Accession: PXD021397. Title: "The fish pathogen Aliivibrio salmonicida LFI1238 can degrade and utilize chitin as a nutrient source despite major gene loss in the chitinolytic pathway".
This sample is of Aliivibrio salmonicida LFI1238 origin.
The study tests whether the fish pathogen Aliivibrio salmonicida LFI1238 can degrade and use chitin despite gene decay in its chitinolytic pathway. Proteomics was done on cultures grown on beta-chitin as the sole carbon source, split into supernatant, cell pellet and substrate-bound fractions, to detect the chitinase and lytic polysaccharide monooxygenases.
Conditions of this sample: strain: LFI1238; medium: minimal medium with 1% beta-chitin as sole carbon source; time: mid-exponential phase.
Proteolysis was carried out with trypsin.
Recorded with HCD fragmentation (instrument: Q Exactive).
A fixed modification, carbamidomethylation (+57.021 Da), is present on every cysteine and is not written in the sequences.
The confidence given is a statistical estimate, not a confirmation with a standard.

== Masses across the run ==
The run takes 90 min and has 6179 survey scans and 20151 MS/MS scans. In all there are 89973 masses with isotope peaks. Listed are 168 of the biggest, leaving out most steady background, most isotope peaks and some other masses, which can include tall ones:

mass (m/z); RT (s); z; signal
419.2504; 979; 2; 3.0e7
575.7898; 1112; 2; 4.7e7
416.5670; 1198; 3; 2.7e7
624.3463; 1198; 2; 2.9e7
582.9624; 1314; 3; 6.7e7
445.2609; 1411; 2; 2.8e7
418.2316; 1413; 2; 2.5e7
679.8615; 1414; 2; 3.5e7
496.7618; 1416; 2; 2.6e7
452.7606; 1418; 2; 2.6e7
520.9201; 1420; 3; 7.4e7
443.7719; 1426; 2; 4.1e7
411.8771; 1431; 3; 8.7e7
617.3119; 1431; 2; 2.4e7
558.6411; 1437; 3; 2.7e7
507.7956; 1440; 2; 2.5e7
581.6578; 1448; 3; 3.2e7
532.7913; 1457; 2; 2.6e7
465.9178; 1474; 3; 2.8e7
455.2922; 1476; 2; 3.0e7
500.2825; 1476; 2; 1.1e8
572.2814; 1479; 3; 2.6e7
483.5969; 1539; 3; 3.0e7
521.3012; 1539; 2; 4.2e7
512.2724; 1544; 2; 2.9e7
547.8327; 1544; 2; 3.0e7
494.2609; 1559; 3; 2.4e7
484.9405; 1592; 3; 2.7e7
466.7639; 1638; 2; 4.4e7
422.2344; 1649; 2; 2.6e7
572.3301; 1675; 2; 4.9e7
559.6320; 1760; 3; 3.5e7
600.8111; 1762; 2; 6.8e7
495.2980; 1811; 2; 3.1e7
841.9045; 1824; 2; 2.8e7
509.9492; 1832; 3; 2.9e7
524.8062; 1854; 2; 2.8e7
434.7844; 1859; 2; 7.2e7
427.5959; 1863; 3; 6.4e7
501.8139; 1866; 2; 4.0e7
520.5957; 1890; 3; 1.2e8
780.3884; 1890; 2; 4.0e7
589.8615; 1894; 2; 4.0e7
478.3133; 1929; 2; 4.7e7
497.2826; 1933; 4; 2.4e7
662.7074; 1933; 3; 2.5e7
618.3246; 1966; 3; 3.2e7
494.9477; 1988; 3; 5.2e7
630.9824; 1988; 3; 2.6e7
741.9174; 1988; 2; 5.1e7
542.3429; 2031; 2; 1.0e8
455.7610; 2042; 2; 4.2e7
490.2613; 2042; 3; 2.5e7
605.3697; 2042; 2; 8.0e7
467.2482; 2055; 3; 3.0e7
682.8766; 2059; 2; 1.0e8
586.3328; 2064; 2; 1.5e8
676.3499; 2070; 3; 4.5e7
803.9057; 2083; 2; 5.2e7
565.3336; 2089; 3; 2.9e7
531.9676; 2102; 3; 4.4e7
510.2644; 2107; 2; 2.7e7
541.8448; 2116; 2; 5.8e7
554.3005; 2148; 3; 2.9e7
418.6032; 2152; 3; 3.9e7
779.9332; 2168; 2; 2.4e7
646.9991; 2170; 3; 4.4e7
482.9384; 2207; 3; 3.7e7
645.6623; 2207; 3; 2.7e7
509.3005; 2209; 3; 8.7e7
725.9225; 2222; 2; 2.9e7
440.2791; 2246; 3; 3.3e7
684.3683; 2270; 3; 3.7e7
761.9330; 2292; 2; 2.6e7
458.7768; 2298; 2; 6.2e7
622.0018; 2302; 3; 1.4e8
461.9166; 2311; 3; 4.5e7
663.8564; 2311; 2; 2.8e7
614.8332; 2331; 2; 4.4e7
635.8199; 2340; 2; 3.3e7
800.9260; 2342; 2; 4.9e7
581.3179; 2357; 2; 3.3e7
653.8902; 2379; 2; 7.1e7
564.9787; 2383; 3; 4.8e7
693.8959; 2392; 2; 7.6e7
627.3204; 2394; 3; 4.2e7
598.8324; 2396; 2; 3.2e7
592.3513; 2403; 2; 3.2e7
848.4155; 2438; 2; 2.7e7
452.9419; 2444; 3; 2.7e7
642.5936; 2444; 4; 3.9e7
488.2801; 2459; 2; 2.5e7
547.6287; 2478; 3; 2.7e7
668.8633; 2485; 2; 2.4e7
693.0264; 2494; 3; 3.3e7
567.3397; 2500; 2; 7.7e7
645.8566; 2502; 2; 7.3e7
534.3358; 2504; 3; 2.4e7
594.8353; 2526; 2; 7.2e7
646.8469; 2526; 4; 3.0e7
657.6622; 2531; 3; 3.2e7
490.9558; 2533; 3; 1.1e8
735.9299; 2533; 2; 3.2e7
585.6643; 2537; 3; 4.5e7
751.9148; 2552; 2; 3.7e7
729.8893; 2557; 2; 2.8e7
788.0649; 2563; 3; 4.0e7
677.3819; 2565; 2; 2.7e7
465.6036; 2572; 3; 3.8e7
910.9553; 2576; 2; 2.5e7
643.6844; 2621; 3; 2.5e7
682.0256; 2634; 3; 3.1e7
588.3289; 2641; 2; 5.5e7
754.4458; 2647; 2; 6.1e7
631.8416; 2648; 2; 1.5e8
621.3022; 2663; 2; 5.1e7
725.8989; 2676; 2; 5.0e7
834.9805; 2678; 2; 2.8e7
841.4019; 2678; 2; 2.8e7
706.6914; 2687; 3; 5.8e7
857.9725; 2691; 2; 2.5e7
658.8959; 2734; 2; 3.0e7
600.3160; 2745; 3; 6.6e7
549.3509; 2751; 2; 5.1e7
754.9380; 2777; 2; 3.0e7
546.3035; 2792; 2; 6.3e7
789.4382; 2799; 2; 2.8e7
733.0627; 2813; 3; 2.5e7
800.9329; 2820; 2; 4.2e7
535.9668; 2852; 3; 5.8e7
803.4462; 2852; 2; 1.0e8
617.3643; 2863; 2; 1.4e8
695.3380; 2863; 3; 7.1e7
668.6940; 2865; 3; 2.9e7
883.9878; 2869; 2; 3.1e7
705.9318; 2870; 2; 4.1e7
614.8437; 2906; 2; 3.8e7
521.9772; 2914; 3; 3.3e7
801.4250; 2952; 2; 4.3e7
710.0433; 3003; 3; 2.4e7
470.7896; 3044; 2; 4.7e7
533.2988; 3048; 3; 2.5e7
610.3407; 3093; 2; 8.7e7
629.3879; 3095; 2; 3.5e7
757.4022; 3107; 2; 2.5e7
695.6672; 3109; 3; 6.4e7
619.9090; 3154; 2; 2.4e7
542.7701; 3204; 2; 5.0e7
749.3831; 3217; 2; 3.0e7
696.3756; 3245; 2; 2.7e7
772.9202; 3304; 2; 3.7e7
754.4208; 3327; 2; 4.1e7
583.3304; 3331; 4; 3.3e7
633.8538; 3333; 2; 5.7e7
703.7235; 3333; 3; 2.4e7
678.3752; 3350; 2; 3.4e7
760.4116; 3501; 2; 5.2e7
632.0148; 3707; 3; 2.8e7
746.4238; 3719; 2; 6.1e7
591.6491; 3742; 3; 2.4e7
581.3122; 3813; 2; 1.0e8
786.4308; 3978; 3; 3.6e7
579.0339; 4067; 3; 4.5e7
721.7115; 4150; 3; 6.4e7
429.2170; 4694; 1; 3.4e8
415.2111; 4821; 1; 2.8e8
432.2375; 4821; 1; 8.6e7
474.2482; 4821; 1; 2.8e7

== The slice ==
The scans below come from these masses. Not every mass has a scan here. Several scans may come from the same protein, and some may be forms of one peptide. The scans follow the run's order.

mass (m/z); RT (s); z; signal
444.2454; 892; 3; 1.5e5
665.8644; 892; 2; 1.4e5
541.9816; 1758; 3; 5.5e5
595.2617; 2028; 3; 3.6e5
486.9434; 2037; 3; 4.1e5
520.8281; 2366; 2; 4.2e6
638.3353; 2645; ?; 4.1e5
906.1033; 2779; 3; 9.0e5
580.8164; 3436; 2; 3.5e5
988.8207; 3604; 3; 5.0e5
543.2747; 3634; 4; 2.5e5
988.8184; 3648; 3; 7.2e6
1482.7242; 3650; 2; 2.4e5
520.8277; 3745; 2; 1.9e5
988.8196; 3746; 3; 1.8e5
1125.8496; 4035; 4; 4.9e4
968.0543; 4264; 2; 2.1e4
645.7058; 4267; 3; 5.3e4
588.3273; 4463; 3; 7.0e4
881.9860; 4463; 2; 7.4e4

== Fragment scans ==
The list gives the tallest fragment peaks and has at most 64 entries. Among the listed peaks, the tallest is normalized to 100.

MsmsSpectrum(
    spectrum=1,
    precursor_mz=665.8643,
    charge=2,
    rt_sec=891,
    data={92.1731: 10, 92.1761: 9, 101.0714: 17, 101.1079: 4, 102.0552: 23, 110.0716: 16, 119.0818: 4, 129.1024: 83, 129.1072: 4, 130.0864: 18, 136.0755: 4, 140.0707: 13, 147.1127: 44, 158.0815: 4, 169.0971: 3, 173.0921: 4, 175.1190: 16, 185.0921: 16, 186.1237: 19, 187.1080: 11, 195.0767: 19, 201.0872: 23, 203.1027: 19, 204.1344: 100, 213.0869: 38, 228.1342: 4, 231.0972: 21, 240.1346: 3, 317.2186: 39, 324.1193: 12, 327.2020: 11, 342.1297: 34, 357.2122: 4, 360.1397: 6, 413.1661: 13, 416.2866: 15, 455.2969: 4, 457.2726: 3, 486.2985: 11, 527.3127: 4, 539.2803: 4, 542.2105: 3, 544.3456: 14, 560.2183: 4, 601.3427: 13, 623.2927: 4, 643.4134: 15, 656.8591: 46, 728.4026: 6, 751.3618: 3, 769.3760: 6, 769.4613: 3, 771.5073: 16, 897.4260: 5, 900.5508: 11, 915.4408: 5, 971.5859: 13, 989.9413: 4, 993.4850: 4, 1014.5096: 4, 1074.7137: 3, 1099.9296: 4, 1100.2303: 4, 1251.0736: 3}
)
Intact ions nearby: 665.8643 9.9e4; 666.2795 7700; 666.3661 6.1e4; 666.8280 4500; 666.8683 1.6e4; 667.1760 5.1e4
Assignment: ETEAEKVQVIGK
Probability: 0.99
Next best: none found
From: RNA-binding protein (VSAL_I0590, B6END4)
Fragment ions:
101.07  Imm-Q
101.11  Imm-K
102.06  a_1
129.10  y_1-H2O
130.09  y_1-NH3
147.11  y_1
173.09  internal EA-CO
186.12  y_2-H2O
187.11  y_2-NH3
201.09  internal EA
203.10  a_2
204.13  y_2
213.09  b_2-H2O
228.13  internal VQ
231.10  b_2
317.22  y_3
327.20  internal VQV
342.13  b_3-H2O
357.21  internal EKV
360.14  b_3
413.17  b_4-H2O
416.29  y_4
455.30  internal KVQV
486.30  y_9(2+)
542.21  b_5-H2O
544.35  y_5
560.22  b_5
601.34  y_11(2+)
643.41  y_6
656.86  precursor-H2O(2+)
769.38  b_7-H2O
771.51  y_7
897.43  b_8-H2O
900.55  y_8
915.44  b_8
971.59  y_9
1014.51  b_9

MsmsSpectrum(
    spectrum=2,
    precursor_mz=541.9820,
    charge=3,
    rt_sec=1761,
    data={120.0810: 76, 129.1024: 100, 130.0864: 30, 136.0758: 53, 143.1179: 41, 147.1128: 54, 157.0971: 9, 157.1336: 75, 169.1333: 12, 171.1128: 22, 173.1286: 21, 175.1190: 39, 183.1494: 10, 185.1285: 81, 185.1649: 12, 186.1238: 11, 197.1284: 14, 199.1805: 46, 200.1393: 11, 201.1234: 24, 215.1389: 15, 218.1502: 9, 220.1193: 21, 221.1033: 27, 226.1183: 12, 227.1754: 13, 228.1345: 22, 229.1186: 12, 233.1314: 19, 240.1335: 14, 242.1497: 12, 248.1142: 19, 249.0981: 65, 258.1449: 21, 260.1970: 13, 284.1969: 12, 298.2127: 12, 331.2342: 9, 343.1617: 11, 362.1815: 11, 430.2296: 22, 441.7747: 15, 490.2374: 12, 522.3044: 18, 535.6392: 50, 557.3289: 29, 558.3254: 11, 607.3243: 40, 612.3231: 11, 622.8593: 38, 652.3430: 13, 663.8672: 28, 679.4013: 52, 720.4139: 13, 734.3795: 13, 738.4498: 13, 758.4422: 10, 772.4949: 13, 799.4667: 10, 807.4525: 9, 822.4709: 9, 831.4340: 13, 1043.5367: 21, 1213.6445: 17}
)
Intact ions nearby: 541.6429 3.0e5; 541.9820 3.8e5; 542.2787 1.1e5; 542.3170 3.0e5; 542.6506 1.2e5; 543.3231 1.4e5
Assignment: IAIIGIEDNKPEAIK
Probability: 0.99
Next best: none found
From: Ion-translocating oxidoreductase complex subunit C (rnfC, B6EGH5)
Fragment ions:
129.10  y_1-H2O
130.09  y_1-NH3
147.11  y_1
157.13  a_2
185.13  b_2
260.20  y_2
284.20  internal IIG
298.21  b_3
331.23  y_3
557.33  y_5
607.32  y_11(2+)
663.87  y_12(2+)
720.41  y_13(2+)
799.47  y_7
1043.54  y_9
1213.64  y_11

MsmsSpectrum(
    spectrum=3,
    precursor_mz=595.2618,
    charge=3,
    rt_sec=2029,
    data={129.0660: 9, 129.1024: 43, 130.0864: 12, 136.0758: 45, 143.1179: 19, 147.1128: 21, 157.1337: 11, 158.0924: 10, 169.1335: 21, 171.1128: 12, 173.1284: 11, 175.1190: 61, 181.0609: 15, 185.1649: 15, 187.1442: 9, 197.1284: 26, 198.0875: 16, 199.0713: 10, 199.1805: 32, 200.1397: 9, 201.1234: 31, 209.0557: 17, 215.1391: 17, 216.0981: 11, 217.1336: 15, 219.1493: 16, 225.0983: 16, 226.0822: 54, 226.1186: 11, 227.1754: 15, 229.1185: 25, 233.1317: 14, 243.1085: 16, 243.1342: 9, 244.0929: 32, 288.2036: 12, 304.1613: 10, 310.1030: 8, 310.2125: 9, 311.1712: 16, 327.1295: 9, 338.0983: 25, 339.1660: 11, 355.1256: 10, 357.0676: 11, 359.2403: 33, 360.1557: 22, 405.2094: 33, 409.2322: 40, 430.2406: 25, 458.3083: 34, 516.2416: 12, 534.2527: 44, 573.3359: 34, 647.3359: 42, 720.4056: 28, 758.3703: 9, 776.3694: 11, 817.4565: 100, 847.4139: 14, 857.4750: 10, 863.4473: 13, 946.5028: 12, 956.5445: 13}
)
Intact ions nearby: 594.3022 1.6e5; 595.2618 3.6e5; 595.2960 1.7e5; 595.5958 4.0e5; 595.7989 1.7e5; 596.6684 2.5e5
Assignment: unassigned

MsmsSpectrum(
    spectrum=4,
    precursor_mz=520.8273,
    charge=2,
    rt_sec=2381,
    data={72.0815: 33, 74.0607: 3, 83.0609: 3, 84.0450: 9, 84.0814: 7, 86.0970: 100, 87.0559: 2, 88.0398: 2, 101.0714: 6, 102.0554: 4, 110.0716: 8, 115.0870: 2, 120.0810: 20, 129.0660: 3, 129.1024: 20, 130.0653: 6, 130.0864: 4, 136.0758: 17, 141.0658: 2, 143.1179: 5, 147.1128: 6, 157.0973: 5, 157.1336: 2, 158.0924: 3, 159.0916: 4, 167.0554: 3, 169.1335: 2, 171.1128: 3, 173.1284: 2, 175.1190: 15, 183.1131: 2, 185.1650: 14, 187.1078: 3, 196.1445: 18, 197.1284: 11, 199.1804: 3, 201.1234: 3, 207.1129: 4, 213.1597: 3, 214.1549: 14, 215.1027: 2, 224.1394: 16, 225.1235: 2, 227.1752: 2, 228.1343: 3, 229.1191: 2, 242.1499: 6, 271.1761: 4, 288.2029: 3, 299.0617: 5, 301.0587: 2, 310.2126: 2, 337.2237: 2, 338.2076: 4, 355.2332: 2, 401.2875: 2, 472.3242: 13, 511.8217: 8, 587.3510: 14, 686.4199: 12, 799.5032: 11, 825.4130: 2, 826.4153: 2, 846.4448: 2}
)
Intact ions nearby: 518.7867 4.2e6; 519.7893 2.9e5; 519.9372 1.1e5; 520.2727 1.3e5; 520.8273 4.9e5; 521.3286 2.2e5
Assignment: QLIVDAIIR
Probability: 0.99
Next best: none found
From: RNA-binding protein (VSAL_I0590, B6END4)
Fragment ions:
72.08  Imm-V
84.05  Imm-Q-NH3
86.10  Imm-L/I
88.04  Imm-D
101.07  a_1
158.09  y_1-NH3
175.12  y_1
185.17  internal IV-CO
187.11  internal VD-CO
199.18  internal LI-CO
213.16  internal IV
214.15  a_2
215.10  internal VD
224.14  b_2-H2O
225.12  b_2-NH3
227.18  internal LI
242.15  b_2
271.18  y_2-NH3
288.20  y_2
337.22  b_3-H2O
338.21  b_3-NH3
355.23  b_3
401.29  y_3
472.32  y_4
511.82  precursor-H2O(2+)
587.35  y_5
686.42  y_6
799.50  y_7

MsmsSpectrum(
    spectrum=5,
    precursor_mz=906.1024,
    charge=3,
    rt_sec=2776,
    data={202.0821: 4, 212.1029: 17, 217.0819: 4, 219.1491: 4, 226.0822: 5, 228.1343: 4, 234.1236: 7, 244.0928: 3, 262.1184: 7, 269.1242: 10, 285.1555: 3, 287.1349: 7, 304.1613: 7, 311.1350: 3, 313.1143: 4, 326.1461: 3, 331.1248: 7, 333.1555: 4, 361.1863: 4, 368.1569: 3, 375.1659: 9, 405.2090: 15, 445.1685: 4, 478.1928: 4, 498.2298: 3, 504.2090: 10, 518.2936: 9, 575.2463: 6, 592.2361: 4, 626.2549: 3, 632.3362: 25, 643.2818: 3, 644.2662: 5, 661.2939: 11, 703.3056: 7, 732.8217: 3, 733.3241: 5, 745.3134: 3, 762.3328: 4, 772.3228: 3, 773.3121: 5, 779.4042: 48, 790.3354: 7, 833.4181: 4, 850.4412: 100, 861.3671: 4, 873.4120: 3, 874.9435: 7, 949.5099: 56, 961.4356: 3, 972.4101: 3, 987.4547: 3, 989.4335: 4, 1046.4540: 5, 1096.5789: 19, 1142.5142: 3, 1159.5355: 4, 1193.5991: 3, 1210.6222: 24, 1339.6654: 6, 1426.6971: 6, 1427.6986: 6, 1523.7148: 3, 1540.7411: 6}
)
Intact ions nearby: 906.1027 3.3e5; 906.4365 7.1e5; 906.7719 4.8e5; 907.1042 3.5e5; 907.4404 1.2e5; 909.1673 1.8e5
Assignment: none found

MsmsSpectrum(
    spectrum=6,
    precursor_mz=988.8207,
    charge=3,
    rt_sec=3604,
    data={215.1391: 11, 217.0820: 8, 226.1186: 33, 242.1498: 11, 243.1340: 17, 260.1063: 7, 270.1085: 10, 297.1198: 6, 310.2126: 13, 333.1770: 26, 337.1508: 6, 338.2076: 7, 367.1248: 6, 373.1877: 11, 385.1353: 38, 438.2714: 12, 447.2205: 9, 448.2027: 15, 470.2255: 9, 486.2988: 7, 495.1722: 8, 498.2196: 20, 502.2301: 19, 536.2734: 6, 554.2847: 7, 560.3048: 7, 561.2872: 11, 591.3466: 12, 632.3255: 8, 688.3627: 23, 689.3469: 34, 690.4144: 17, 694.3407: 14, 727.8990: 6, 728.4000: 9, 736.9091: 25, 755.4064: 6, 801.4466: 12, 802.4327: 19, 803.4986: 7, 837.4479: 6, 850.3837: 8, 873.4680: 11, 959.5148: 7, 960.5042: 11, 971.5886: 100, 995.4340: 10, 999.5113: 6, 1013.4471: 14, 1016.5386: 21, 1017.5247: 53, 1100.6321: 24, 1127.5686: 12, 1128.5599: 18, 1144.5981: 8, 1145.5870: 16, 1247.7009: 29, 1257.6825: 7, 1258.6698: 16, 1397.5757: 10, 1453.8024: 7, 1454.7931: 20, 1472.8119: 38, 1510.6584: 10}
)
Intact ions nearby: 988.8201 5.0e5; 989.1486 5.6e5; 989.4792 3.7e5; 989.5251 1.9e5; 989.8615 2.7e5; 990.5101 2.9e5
Assignment: ELLSEYDYPGDDLPVIQGSALGALNGEK selected as M+1
Probability: 0.90
Next best: none found
From: Elongation factor Tu (tuf, B6ENS0)
Fragment ions:
215.14  a_2
242.15  internal ALG
243.13  b_2
270.11  internal PGD
310.21  internal LPV
333.18  y_3
338.21  b_3-H2O
385.14  internal PGDD
438.27  internal PVIQ
447.22  y_4
495.17  internal SEYD
498.22  internal PGDDL
554.28  b_5-H2O
560.30  y_5
688.36  y_7
801.45  y_8
850.38  b_7
959.51  y_10
995.43  b_8-H2O
999.51  y_11-NH3
1013.45  b_8
1016.54  y_11
1127.57  y_12-NH3
1144.60  y_12
1257.68  y_13
1397.58  b_12
1453.80  y_15
1454.79  y_15 13C
1510.66  b_13

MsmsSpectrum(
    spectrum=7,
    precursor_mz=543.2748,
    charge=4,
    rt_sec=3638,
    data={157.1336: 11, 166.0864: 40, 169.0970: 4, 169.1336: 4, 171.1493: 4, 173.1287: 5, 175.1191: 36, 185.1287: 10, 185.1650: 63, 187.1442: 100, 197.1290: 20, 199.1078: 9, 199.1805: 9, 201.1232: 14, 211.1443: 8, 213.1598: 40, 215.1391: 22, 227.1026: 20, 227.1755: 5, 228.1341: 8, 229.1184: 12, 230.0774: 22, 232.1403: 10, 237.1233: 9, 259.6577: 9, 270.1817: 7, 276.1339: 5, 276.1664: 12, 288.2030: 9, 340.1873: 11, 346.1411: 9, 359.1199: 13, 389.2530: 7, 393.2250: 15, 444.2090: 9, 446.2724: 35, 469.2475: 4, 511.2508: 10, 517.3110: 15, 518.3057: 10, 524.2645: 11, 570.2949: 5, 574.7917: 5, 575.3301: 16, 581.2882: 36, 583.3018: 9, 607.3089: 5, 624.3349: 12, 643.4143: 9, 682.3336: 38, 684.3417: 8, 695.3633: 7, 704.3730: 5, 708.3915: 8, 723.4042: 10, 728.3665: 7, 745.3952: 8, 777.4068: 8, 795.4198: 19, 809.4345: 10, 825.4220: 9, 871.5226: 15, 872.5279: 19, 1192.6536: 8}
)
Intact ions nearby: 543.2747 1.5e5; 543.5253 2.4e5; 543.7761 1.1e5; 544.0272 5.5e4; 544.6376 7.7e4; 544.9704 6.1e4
Assignment: unknown

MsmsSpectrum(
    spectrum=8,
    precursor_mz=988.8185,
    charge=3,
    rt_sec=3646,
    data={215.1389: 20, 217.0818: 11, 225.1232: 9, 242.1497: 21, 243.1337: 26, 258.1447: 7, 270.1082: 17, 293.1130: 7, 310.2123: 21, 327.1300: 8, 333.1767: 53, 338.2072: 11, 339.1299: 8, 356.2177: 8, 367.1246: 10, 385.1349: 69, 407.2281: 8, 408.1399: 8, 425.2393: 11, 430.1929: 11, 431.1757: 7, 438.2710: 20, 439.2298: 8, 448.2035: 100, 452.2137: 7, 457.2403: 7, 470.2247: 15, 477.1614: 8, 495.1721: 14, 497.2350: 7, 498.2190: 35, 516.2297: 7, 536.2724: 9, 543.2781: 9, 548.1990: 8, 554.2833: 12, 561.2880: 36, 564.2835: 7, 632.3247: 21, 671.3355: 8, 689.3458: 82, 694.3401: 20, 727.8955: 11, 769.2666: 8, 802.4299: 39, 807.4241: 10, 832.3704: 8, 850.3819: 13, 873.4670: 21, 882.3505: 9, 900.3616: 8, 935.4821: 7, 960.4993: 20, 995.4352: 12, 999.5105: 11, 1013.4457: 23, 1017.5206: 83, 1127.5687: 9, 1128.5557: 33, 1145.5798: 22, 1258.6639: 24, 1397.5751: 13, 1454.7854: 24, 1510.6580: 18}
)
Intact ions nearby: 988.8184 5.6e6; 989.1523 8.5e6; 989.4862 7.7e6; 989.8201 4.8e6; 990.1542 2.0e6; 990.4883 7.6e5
Assignment: ELLSEYDYPGDDLPVIQGSALGALNGEK selected as M+1
Probability: 0.90
Next best: none found
From: Elongation factor Tu (tuf, B6ENS0)
Fragment ions:
215.14  a_2
225.12  b_2-H2O
242.15  internal ALG
243.13  b_2
258.14  y_2-H2O
270.11  internal PGD
310.21  internal LPV
333.18  y_3
338.21  b_3-H2O
356.22  b_3
385.13  internal PGDD
408.14  internal EYD
425.24  b_4-H2O
430.19  y_4-NH3
438.27  internal PVIQ
495.17  internal SEYD
498.22  internal PGDDL
543.28  y_5-NH3
554.28  b_5-H2O
564.28  y_12-NH3(2+)
671.34  y_7-NH3
832.37  b_7-H2O
850.38  b_7
995.44  b_8-H2O
999.51  y_11-NH3
1013.45  b_8
1127.57  y_12-NH3
1397.58  b_12
1510.66  b_13

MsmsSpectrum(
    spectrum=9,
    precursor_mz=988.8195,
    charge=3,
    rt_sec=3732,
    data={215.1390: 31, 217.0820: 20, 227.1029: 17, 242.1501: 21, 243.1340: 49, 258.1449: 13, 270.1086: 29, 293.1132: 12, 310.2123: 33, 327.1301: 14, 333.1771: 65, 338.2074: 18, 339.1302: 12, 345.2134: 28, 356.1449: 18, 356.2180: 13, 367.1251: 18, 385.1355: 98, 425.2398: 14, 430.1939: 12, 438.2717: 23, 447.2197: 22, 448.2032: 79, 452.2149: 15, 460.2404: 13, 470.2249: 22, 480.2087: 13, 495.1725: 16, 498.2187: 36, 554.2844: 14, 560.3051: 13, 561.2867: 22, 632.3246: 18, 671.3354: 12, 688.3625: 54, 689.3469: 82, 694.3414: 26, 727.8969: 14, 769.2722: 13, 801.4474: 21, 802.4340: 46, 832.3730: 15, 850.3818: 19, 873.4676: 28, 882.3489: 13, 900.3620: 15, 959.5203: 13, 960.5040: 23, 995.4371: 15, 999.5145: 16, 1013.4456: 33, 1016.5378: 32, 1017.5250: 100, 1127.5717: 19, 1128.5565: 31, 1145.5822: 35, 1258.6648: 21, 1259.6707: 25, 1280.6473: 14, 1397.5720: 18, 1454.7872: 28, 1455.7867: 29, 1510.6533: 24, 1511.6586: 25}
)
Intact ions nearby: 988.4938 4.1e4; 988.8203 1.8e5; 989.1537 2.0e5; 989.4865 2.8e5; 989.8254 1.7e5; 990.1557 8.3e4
Assignment: ELLSEYDYPGDDLPVIQGSALGALNGEK selected as M+1
Probability: 0.90
Next best: none found
From: Elongation factor Tu (tuf, B6ENS0)
Fragment ions:
215.14  a_2
242.15  internal ALG
243.13  b_2
258.14  y_2-H2O
270.11  internal PGD
310.21  internal LPV
333.18  y_3
338.21  b_3-H2O
356.22  b_3
385.14  internal PGDD
425.24  b_4-H2O
430.19  y_4-NH3
438.27  internal PVIQ
447.22  y_4
495.17  internal SEYD
498.22  internal PGDDL
554.28  b_5-H2O
560.31  y_5
671.34  y_7-NH3
688.36  y_7
801.45  y_8
832.37  b_7-H2O
850.38  b_7
959.52  y_10
995.44  b_8-H2O
999.51  y_11-NH3
1013.45  b_8
1016.54  y_11
1127.57  y_12-NH3
1397.57  b_12
1510.65  b_13
1511.66  b_13 13C

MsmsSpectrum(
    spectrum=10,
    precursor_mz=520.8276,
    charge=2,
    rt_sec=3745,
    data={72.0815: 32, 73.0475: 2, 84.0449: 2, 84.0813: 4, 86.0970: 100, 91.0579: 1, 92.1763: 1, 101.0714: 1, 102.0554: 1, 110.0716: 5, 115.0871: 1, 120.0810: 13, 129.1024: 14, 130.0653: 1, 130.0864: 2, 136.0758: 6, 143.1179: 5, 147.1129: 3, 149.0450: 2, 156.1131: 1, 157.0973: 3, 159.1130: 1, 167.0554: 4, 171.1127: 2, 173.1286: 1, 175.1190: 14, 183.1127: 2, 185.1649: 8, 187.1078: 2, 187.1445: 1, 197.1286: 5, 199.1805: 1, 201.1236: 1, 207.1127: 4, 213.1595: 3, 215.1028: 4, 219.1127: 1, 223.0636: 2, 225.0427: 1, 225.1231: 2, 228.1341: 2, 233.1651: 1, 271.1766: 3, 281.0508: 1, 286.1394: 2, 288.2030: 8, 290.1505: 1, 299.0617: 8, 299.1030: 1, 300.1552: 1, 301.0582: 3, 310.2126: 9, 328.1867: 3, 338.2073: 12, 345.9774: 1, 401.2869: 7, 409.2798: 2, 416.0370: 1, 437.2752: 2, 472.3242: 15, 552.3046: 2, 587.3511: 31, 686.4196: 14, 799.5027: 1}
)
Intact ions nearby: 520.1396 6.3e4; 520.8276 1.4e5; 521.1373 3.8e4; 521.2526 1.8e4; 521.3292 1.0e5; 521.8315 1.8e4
Same precursor as scan 4, but 23 min later. Shared peaks include that scan's y_1, y_2, y_3, y_4, y_5, y_6 and y_7.
Assignment: QLIVDAIIR
Probability: 0.99
Next best: none found
From: RNA-binding protein (VSAL_I0590, B6END4)
Fragment ions:
72.08  Imm-V
84.04  Imm-Q-NH3
86.10  Imm-L/I
101.07  a_1
175.12  y_1
185.16  internal IV-CO
187.11  internal VD-CO
213.16  internal IV
215.10  internal VD
225.12  b_2-NH3
271.18  y_2-NH3
286.14  internal VDA
288.20  y_2
300.16  internal DAI
328.19  internal IVD
338.21  b_3-NH3
401.29  y_3
437.28  b_4-NH3
472.32  y_4
552.30  b_5-NH3
587.35  y_5
686.42  y_6
799.50  y_7

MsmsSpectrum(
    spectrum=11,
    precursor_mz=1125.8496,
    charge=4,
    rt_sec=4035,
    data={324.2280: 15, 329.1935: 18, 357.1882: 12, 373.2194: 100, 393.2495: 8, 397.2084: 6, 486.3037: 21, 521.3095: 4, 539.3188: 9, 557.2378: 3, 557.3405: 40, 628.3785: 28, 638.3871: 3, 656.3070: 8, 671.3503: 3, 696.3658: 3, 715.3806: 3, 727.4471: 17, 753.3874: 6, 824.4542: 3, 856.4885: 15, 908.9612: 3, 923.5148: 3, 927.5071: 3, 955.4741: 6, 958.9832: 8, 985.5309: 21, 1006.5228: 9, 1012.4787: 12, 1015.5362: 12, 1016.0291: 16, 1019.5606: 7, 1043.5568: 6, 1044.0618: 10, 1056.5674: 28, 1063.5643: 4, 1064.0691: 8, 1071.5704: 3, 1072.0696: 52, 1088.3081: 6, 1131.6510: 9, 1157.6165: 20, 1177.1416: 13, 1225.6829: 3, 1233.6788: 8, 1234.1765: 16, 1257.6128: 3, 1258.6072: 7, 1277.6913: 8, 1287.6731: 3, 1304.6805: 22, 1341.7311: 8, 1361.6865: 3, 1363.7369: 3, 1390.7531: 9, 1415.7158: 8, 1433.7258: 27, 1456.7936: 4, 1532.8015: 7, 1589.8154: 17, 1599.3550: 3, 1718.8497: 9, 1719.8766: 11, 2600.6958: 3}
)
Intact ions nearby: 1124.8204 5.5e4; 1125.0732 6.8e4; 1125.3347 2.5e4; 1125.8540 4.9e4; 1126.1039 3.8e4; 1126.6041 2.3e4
Assignment: unassigned

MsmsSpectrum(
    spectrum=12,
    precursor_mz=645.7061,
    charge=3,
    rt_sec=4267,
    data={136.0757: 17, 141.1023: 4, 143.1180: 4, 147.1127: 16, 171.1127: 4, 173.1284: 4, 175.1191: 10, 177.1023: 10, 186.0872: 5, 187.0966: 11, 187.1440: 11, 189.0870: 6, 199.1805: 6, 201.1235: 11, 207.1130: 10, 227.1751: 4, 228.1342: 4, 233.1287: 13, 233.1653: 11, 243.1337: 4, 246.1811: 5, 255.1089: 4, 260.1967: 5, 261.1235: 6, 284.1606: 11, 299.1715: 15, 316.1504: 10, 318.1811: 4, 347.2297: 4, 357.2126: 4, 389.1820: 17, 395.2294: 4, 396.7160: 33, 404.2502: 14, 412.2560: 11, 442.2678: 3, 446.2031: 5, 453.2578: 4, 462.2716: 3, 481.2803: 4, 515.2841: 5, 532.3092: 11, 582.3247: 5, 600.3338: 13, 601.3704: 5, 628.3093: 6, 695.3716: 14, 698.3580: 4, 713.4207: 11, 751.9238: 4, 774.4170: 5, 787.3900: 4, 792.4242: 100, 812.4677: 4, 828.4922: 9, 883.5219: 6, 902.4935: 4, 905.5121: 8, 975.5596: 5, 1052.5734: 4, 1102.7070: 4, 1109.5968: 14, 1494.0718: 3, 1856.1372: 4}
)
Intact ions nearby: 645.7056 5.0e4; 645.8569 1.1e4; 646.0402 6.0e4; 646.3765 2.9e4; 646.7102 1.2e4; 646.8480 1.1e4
Assignment: TSLINALLGFLPYQGSIK
Probability: 0.99
Next best: none found
From: Transport ATP-binding protein CydD (cydD, B6ENM8)
Fragment ions:
136.08  Imm-Y
143.12  internal LG-CO
147.11  y_1
171.11  internal LG
173.13  internal SL-CO
186.09  internal NA
189.09  b_2
199.18  internal LI-CO
201.12  internal SL
227.18  internal LI
228.13  internal IN
233.13  internal PY-CO
260.20  y_2
261.12  internal PY
284.16  b_3-H2O
299.17  internal INA
318.18  internal LGF
347.23  y_3
389.18  internal PYQ
396.72  y_7(2+)
404.25  y_4
412.26  internal LINA
446.20  internal PYQG
453.26  y_8(2+)
515.28  y_5-NH3
532.31  y_5
582.32  b_6-H2O
600.33  b_6
695.37  y_6
713.42  b_7
751.92  y_14-H2O(2+)
774.42  y_7-H2O
792.42  y_7
883.52  b_9
905.51  y_8
1052.57  y_9
1109.60  y_10

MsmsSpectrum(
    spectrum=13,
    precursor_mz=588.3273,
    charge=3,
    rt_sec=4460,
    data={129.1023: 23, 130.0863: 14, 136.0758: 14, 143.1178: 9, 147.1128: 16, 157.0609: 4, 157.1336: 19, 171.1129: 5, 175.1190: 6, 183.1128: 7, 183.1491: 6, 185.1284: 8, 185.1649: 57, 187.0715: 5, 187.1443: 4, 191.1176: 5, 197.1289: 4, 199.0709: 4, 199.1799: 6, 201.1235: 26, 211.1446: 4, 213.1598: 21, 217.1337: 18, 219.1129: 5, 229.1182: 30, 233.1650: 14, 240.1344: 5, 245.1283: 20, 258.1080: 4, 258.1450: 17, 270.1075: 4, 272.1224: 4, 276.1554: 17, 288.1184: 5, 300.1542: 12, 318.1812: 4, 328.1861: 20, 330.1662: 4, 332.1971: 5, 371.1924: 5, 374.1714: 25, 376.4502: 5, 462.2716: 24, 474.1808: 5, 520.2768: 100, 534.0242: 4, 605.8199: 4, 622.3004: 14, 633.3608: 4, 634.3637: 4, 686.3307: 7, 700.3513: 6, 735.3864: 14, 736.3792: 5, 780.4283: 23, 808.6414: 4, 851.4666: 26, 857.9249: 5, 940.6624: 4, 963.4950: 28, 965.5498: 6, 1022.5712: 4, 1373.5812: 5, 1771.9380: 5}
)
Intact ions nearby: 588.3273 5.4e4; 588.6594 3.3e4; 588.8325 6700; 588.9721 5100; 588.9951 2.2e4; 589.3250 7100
Assignment: IDAATDLVLAFLPFEK
Probability: 0.99
Next best: none found
From: Lipid-A-disaccharide synthase (lpxB, B6EJW7)
Fragment ions:
129.10  y_1-H2O
130.09  y_1-NH3
147.11  y_1
201.12  a_2
229.12  b_2
258.11  internal DAA
258.15  y_2-H2O
270.11  internal ATD-H2O
276.16  y_2
288.12  internal ATD
300.15  b_3
328.19  internal DLV
330.17  internal TDL
332.20  internal LAF
371.19  b_4
374.17  internal PFE
520.28  y_4
633.36  y_5
700.35  b_7
780.43  y_6
851.47  y_7

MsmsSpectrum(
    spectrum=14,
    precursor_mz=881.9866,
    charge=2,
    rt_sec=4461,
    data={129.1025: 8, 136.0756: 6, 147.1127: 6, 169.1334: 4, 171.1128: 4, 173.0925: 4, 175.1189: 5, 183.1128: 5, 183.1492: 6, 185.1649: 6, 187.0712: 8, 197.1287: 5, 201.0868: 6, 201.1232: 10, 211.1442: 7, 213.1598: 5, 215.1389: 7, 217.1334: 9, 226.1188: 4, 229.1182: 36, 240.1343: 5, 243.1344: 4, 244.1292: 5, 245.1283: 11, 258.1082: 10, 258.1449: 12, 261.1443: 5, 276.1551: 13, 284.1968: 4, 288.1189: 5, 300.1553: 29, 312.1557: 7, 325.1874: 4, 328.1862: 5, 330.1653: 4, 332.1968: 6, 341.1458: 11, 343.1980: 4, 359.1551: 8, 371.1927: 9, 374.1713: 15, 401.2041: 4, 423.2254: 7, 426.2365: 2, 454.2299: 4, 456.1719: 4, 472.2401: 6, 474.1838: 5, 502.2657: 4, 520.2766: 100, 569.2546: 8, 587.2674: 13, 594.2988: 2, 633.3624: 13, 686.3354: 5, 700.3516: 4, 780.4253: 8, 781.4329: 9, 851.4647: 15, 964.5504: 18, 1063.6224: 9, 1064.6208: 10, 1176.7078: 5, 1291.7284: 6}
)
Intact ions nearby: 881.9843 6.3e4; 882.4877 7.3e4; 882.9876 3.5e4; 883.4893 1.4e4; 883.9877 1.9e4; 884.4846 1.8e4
Same neutral mass as scan 13, at another charge and at about the same time. Recurring here: that scan's b_4, b_7, y_1, y_2, y_4, y_5, y_6 and y_7.
Assignment: IDAATDLVLAFLPFEK
Probability: 0.99
Next best: none found
From: Lipid-A-disaccharide synthase (lpxB, B6EJW7)
Fragment ions:
129.10  y_1-H2O
147.11  y_1
173.09  internal AT
183.15  internal LP-CO
185.16  internal LV-CO
187.07  internal DA
201.12  a_2
211.14  internal LP
213.16  internal LV
217.13  internal PF-CO
226.12  internal AAT-H2O
229.12  b_2
244.13  internal AAT
245.13  internal PF
258.11  internal DAA
258.14  y_2-H2O
276.16  y_2
284.20  internal VLA
288.12  internal ATD
300.16  b_3
312.16  internal TDL-H2O
328.19  internal DLV
330.17  internal TDL
332.20  internal LAF
343.20  a_4
359.16  internal DAAT
371.19  b_4
374.17  internal PFE
401.20  internal ATDL
423.23  y_3
454.23  b_5-H2O
472.24  b_5
502.27  y_4-H2O
520.28  y_4
569.25  b_6-H2O
587.27  b_6
633.36  y_5
700.35  b_7
780.43  y_6
851.46  y_7
964.55  y_8
1063.62  y_9
1064.62  y_9 13C
1176.71  y_10
1291.73  y_11

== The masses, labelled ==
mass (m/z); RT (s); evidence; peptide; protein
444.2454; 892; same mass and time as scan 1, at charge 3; ETEAEKVQVIGK; RNA-binding protein (B6END4)
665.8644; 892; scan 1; ETEAEKVQVIGK; RNA-binding protein (B6END4)
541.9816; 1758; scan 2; IAIIGIEDNKPEAIK; rnfC
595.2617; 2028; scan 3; unknown; -
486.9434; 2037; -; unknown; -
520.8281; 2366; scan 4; QLIVDAIIR; RNA-binding protein (B6END4)
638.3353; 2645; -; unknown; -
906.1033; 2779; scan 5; unknown; -
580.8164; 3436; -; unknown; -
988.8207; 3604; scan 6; ELLSEYDYPGDDLPVIQGSALGALNGEK selected as M+1; tuf
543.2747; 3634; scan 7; unknown; -
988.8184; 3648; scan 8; ELLSEYDYPGDDLPVIQGSALGALNGEK selected as M+1; tuf
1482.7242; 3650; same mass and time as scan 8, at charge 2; ELLSEYDYPGDDLPVIQGSALGALNGEK selected as M+1; tuf
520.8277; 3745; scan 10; QLIVDAIIR; RNA-binding protein (B6END4)
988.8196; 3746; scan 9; ELLSEYDYPGDDLPVIQGSALGALNGEK selected as M+1; tuf
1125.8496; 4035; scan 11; unknown; -
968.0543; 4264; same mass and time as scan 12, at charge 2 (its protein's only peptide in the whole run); TSLINALLGFLPYQGSIK; cydD (rests on one peptide)
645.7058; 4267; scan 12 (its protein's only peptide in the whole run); TSLINALLGFLPYQGSIK; cydD (rests on one peptide)
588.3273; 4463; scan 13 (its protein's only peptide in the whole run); IDAATDLVLAFLPFEK; lpxB (rests on one peptide)
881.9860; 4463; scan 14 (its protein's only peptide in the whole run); IDAATDLVLAFLPFEK; lpxB (rests on one peptide)

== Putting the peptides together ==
- Scans 1, 4 and 10: 2 peptides of RNA-binding protein (VSAL_I0590, B6END4). These scans cover residues 60-80 of its 98 residues.